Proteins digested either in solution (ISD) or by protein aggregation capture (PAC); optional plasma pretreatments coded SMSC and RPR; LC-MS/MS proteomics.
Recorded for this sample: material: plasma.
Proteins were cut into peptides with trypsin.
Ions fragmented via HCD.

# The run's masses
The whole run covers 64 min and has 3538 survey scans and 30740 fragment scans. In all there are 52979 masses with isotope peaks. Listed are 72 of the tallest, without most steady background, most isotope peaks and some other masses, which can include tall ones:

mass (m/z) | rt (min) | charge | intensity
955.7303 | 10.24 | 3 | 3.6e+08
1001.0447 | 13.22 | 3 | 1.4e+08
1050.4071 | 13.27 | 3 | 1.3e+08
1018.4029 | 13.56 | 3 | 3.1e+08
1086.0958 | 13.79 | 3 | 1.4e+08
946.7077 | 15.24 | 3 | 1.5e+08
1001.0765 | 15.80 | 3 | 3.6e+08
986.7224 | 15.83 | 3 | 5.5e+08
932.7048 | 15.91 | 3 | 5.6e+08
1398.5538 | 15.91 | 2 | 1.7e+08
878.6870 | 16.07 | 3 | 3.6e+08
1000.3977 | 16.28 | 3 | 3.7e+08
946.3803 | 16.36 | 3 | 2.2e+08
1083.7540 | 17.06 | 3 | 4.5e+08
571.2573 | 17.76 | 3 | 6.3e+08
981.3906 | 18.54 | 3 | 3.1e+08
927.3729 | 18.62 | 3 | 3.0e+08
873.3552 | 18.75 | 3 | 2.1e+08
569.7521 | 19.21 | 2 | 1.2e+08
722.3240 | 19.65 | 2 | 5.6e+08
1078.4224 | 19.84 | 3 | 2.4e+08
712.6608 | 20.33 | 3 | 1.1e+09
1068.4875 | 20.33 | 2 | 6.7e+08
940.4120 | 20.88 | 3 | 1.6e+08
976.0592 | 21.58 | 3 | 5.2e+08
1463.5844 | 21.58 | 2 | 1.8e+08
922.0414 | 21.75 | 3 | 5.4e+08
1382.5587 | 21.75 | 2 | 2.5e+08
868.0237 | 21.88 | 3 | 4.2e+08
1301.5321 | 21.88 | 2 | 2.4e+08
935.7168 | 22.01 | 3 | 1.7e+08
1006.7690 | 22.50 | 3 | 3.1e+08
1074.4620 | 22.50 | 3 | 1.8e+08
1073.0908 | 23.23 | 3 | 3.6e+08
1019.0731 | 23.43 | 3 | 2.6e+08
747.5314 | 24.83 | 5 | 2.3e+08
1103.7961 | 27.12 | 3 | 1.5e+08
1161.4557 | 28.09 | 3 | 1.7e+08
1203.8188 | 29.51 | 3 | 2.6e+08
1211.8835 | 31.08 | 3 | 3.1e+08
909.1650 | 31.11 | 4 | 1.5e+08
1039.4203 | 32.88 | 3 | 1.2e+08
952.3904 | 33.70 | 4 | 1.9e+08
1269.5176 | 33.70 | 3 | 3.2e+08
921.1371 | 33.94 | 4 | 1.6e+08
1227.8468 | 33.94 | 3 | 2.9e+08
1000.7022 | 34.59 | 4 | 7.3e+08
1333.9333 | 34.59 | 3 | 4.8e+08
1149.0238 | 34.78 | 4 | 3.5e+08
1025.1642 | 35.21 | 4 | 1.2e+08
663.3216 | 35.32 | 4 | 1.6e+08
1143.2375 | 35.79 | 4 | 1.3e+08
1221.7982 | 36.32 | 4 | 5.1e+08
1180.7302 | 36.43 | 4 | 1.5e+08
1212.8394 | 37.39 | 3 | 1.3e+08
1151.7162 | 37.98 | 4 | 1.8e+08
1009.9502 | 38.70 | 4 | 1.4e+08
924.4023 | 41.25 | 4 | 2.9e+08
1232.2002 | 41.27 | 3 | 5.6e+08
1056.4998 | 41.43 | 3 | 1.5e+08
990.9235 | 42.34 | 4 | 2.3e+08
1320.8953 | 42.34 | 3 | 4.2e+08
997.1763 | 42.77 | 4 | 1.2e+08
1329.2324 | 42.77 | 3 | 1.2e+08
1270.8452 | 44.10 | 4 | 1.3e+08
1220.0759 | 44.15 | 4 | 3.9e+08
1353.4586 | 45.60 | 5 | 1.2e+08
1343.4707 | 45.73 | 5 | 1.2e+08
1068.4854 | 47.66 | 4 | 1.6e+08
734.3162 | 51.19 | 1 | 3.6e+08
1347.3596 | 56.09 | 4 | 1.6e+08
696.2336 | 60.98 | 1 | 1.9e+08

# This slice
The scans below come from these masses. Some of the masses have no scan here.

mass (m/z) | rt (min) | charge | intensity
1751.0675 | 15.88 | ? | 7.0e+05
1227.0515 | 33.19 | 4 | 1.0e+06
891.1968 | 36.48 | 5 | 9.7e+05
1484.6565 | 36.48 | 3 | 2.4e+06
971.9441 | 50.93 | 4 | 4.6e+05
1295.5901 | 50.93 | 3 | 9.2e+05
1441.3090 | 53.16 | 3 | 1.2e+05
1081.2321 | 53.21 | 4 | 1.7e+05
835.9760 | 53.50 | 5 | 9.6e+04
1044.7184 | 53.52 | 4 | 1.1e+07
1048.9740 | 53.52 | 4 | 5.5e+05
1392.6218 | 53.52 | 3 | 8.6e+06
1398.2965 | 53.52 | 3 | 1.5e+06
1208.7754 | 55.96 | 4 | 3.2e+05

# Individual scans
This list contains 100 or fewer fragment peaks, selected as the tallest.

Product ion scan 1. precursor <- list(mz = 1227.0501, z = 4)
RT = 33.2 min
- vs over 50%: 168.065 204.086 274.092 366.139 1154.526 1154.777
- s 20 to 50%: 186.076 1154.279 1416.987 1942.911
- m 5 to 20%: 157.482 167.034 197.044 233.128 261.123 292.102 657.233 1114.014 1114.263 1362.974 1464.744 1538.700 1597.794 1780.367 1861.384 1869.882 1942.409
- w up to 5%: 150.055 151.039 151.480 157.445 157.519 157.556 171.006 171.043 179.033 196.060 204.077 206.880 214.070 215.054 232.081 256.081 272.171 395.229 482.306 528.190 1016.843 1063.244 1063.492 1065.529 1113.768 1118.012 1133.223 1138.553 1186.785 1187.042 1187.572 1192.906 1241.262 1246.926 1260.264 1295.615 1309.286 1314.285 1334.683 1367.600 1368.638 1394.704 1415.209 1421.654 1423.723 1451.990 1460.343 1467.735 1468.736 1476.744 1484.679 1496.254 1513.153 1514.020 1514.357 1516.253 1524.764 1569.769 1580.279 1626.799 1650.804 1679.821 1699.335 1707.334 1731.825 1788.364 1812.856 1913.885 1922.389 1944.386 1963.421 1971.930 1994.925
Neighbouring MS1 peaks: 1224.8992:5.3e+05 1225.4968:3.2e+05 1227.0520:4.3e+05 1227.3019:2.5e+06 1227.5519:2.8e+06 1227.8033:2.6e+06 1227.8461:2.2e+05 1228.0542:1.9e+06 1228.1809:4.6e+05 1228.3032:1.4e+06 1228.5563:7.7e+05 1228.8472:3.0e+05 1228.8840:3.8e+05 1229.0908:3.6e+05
Interpreted peaks: no ion series assigned
Interpretation: no peptide assigned

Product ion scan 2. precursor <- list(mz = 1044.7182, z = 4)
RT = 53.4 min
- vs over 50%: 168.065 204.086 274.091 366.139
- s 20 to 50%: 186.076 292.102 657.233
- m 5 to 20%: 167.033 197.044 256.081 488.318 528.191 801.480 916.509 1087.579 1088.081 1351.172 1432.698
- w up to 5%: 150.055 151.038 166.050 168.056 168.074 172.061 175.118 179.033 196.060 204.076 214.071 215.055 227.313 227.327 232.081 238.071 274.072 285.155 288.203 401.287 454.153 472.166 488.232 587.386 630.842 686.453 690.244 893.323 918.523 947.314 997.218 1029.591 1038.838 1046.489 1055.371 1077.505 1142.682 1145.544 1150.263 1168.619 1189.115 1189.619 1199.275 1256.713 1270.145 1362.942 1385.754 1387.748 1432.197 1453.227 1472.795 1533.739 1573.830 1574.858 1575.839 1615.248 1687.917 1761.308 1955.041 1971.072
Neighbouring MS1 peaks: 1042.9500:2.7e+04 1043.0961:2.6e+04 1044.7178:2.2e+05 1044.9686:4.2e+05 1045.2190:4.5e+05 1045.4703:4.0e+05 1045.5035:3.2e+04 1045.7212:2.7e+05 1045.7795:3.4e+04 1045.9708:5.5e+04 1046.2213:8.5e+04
Interpreted peaks:
ion	m/z
y1+ +R	175.118
y2+ +I	288.203
y3+ +L	401.287
y4+ +S	488.318
y5+ +V	587.386
y6+ +V	686.453
y7+ +D	801.480
y8+ +D	916.509
y9+ +I	1029.591
y10+ +L	1142.682
y11+ +N	1256.713
y12+ +E	1385.754
y13+ +S	1472.795
y14+ +T	1573.830
b3+ +AVN	285.155
oxonium HexNAc-2H2O	168.065
oxonium HexNAc-H2O	186.076
oxonium HexNAc	204.086
oxonium NeuAc-H2O	274.091
oxonium NeuAc	292.102
oxonium HexHexNAc	366.139
oxonium Hex2HexNAc	528.191
oxonium HexHexNAcNeuAc	657.233
Y1++	1087.579
Y2++	1189.115
Y3++	1270.145
Y4++	1351.172
Y5++	1432.197
Y0+	1971.072
Y1++ isotope	1088.081
Y2++ isotope	1189.619
Y5++ isotope	1432.698
Interpretation: AVN[+2204.7724]ITSENLIDDVVSLIR
Estimated confidence: probable

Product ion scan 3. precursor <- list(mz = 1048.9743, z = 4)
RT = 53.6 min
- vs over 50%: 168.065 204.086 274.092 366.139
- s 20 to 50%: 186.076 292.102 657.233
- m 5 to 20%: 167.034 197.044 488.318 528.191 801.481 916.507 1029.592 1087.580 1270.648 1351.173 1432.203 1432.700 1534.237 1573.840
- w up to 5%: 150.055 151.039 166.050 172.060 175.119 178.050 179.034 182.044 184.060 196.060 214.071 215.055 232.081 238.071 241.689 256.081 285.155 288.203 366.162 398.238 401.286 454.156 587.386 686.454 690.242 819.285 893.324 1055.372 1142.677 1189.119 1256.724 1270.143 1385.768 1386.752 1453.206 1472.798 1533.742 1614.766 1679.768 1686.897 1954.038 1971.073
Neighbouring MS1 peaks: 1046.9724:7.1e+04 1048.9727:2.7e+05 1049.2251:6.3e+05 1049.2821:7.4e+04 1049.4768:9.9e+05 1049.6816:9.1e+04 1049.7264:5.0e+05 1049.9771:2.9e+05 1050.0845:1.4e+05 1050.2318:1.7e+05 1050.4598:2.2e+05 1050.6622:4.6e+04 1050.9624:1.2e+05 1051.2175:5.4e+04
Interpreted peaks:
ion	m/z
y1+ +R	175.119
y2+ +I	288.203
y3+ +L	401.286
y4+ +S	488.318
y5+ +V	587.386
y6+ +V	686.454
y7+ +D	801.481
y8+ +D	916.507
y9+ +I	1029.592
y10+ +L	1142.677
y11+ +N	1256.724
y12+ +E	1385.768
y13+ +S	1472.798
y14+ +T	1573.840
b3+ +AVN	285.155
b4+ +I	398.238
oxonium HexNAc-2H2O	168.065
oxonium HexNAc-H2O	186.076
oxonium HexNAc	204.086
oxonium NeuAc-H2O	274.092
oxonium NeuAc	292.102
oxonium HexHexNAc	366.139
oxonium Hex2HexNAc	528.191
oxonium HexHexNAcNeuAc	657.233
Y1++	1087.580
Y2++	1189.119
Y3++	1270.143
Y4++	1351.173
Y5++	1432.203
Y0+	1971.073
Y3++ isotope	1270.648
Y5++ isotope	1432.700
Interpretation: AVNITSENLIDDVVSLIR carrying about 2222 Da of N-glycan of unsettled composition
Estimated confidence: probable

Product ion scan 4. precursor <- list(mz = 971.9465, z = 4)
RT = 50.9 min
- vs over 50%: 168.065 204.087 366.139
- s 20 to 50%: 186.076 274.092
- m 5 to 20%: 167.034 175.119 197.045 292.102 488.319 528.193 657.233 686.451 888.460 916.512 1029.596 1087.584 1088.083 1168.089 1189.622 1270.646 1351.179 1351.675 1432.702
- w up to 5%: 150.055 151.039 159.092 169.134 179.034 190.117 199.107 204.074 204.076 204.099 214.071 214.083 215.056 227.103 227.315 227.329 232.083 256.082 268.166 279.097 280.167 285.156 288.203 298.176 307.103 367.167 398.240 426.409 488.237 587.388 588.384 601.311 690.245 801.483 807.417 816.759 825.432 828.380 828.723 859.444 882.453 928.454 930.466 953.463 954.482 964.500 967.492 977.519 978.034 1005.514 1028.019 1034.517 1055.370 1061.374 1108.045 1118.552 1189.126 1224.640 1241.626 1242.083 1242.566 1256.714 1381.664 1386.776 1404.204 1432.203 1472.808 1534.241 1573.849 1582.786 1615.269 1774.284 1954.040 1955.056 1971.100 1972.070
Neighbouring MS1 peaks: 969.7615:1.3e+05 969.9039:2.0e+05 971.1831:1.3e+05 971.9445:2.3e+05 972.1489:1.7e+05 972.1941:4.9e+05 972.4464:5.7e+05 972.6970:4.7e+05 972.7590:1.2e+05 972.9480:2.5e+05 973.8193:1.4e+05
Interpreted peaks:
ion	m/z
y1+ +R	175.119
y2+ +I	288.203
y4+ +SL	488.319
y5+ +V	587.388
y6+ +V	686.451
y7+ +D	801.483
y8+ +D	916.512
y9+ +I	1029.596
y11+ +NL	1256.714
y13+ +SE	1472.808
y14+ +T	1573.849
b3+ +AVN	285.156
b4+ +I	398.240
oxonium HexNAc-2H2O	168.065
oxonium HexNAc-H2O	186.076
oxonium HexNAc	204.087
oxonium NeuAc-H2O	274.092
oxonium NeuAc	292.102
oxonium HexHexNAc	366.139
oxonium Hex2HexNAc	528.193
oxonium HexHexNAcNeuAc	657.233
Y1++	1087.584
Y2++	1189.126
Y4++	1351.179
Y5++	1432.203
Y2++ isotope	1189.622
Y4++ isotope	1351.675
Y5++ isotope	1432.702
Interpretation: AVN[+1913.6770]ITSENLIDDVVSLIR
Estimated confidence: probable

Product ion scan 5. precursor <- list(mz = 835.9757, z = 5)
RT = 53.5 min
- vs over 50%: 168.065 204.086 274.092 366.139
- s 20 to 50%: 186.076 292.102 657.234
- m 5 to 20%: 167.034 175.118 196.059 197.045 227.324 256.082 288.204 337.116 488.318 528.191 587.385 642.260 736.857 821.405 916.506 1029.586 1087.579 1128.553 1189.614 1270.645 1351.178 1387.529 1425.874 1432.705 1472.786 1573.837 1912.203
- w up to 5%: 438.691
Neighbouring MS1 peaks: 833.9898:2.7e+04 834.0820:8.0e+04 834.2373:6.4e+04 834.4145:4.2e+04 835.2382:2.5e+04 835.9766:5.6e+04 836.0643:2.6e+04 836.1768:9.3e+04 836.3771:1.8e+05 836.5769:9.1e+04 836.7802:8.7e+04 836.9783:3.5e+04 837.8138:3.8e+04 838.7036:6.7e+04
Interpreted peaks:
ion	m/z
y1+ +R	175.118
y2+ +I	288.204
y4+ +SL	488.318
y5+ +V	587.385
y8+ +DDV	916.506
y9+ +I	1029.586
y13+	1472.786
y14+ +T	1573.837
oxonium HexNAc-2H2O	168.065
oxonium HexNAc-H2O	186.076
oxonium HexNAc	204.086
oxonium NeuAc-H2O	274.092
oxonium NeuAc	292.102
oxonium HexHexNAc	366.139
oxonium Hex2HexNAc	528.191
oxonium HexHexNAcNeuAc	657.234
Y1++	1087.579
Y4++	1351.178
Interpretation: AVN[+2204.7724]ITSENLIDDVVSLIR
Estimated confidence: probable

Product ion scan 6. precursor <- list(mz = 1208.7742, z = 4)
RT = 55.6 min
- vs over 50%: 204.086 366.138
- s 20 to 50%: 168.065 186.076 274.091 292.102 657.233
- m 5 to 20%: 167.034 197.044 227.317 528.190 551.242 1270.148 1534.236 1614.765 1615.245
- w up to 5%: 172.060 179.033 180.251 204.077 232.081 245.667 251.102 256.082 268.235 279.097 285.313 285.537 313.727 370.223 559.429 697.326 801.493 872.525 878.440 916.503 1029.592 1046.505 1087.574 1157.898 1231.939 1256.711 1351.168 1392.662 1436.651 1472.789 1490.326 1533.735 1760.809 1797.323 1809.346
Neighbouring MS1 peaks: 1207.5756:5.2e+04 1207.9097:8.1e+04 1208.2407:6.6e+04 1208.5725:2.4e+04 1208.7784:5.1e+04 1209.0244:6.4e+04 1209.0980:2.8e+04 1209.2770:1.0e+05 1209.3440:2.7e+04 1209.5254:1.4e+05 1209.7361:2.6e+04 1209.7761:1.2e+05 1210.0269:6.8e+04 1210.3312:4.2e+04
Interpreted peaks:
ion	m/z
y7+	801.493
y8+ +D	916.503
y9+ +I	1029.592
y11+ +NL	1256.711
y13+ +SE	1472.789
oxonium HexNAc-2H2O	168.065
oxonium HexNAc-H2O	186.076
oxonium HexNAc	204.086
oxonium NeuAc-H2O	274.091
oxonium NeuAc	292.102
oxonium HexHexNAc	366.138
oxonium Hex2HexNAc	528.190
oxonium HexHexNAcNeuAc	657.233
Y1++	1087.574
Y3++	1270.148
Y4++	1351.168
Interpretation: AVN[+2861.0001]ITSENLIDDVVSLIR
Estimated confidence: probable

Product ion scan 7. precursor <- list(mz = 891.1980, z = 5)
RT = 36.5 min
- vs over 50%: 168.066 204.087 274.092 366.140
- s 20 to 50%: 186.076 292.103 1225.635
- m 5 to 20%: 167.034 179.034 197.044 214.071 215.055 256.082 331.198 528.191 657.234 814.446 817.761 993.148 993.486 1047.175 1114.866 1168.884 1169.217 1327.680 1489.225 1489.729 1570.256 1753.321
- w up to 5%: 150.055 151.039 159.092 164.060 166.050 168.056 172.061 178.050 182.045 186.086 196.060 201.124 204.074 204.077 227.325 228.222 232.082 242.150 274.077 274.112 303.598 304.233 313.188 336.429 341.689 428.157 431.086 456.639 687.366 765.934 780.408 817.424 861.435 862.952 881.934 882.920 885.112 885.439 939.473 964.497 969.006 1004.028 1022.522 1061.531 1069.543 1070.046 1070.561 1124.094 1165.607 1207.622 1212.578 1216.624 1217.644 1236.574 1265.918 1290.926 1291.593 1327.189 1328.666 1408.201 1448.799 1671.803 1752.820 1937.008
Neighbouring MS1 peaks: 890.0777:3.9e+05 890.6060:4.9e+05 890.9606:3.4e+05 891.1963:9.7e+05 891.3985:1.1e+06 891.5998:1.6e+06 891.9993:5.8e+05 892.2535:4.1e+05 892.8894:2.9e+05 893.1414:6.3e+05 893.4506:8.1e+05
Interpreted peaks:
ion	m/z
y3+ +PSK	331.198
y7+	814.446
b2+ +LQ	242.150
b3+ +A	313.188
oxonium HexNAc-2H2O	168.066
oxonium HexNAc-H2O	186.076
oxonium HexNAc	204.087
oxonium NeuAc-H2O	274.092
oxonium NeuAc	292.103
oxonium HexHexNAc	366.140
oxonium Hex2HexNAc	528.191
oxonium HexHexNAcNeuAc	657.234
Y1+++	817.424
Y4+++	993.148
Y5+++	1047.175
Y0++	1124.094
Y1++	1225.635
Y2++	1327.189
Y3++	1408.201
Y4++	1489.225
Y5++	1570.256
Y1+++ isotope	817.761
Y4+++ isotope	993.486
Y2++ isotope	1327.680
Y4++ isotope	1489.729
Interpretation: LQAPLN[+2204.7724]YTEFQKPIC[+57.0215]LPSK
Estimated confidence: probable

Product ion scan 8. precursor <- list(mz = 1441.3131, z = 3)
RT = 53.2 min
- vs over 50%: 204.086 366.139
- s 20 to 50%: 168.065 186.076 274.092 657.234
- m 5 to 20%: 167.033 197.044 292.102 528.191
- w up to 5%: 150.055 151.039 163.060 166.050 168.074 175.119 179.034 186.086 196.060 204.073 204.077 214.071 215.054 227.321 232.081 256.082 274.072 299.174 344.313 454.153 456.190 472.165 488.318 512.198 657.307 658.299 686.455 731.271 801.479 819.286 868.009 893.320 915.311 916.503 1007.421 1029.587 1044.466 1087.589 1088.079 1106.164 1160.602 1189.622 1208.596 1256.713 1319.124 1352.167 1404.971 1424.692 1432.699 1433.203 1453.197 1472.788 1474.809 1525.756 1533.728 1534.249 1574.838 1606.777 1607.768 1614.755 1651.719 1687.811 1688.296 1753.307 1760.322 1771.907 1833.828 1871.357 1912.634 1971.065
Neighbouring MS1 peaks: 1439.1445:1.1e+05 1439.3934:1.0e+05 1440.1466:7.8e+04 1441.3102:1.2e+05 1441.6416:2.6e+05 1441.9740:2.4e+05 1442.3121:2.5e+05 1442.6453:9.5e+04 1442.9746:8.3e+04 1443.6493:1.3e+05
Interpreted peaks:
ion	m/z
y1+ +R	175.119
y4+ +SLI	488.318
y6+ +VV	686.455
y7+ +D	801.479
y8+ +D	916.503
y9+ +I	1029.587
y11+ +NL	1256.713
y13+ +SE	1472.788
oxonium HexNAc-2H2O	168.065
oxonium HexNAc-H2O	186.076
oxonium HexNAc	204.086
oxonium NeuAc-H2O	274.092
oxonium NeuAc	292.102
oxonium HexHexNAc	366.139
oxonium HexHexNAcFuc	512.198
oxonium Hex2HexNAc	528.191
oxonium HexHexNAcNeuAc	657.234
Y1++	1087.589
Y1+Fuc++	1160.602
Y0+	1971.065
Interpretation: AVN[+2350.8304]ITSENLIDDVVSLIR
Estimated confidence: probable

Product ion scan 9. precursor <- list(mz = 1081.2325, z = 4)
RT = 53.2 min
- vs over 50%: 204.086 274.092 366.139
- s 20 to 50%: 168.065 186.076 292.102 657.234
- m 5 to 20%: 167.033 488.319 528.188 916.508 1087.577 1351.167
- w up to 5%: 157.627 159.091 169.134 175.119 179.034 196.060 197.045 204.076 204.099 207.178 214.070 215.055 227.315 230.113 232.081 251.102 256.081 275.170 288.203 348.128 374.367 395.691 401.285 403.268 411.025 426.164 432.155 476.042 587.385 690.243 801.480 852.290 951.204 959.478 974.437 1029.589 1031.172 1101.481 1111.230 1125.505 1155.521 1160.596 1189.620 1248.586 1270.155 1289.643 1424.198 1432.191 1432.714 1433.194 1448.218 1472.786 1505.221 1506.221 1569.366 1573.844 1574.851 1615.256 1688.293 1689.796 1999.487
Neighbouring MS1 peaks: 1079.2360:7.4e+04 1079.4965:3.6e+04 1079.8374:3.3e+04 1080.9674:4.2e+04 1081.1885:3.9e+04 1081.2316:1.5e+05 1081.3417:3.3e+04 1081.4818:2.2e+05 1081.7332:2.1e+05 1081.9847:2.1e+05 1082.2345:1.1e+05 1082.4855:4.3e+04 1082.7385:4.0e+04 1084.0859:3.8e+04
Interpreted peaks:
ion	m/z
y1+ +R	175.119
y2+ +I	288.203
y3+ +L	401.285
y4+ +S	488.319
y5+ +V	587.385
y7+ +DV	801.480
y8+ +D	916.508
y9+ +I	1029.589
y13+	1472.786
y14+ +T	1573.844
oxonium HexNAc-2H2O	168.065
oxonium HexNAc-H2O	186.076
oxonium HexNAc	204.086
oxonium NeuAc-H2O	274.092
oxonium NeuAc	292.102
oxonium HexHexNAc	366.139
oxonium Hex2HexNAc	528.188
oxonium HexHexNAcNeuAc	657.234
Y1++	1087.577
Y1+Fuc++	1160.596
Y3++	1270.155
Y4++	1351.167
Y5++	1432.191
y14+ isotope	1574.851
Interpretation: AVN[+2350.8304]ITSENLIDDVVSLIR
Estimated confidence: probable

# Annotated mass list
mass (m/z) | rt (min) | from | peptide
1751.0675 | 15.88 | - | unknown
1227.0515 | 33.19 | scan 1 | unknown
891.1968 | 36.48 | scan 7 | LQAPLN[+2204.7724]YTEFQKPIC[+57.0215]LPSK
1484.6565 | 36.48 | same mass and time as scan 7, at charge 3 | LQAPLN[+2204.7724]YTEFQKPIC[+57.0215]LPSK
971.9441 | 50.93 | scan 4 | AVN[+1913.6770]ITSENLIDDVVSLIR
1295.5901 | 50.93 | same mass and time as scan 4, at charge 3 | AVN[+1913.6770]ITSENLIDDVVSLIR
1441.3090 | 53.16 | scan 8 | AVN[+2350.8304]ITSENLIDDVVSLIR
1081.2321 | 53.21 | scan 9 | AVN[+2350.8304]ITSENLIDDVVSLIR
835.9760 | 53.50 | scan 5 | AVN[+2204.7724]ITSENLIDDVVSLIR
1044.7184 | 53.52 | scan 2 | AVN[+2204.7724]ITSENLIDDVVSLIR
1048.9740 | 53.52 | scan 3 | AVNITSENLIDDVVSLIR plus an N-glycan near 2222 Da; its composition is open
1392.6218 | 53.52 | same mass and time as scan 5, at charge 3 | AVN[+2204.7724]ITSENLIDDVVSLIR
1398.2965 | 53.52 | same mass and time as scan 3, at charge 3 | AVNITSENLIDDVVSLIR with an N-glycan of about 2222 Da, composition not settled
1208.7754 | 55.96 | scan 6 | AVN[+2861.0001]ITSENLIDDVVSLIR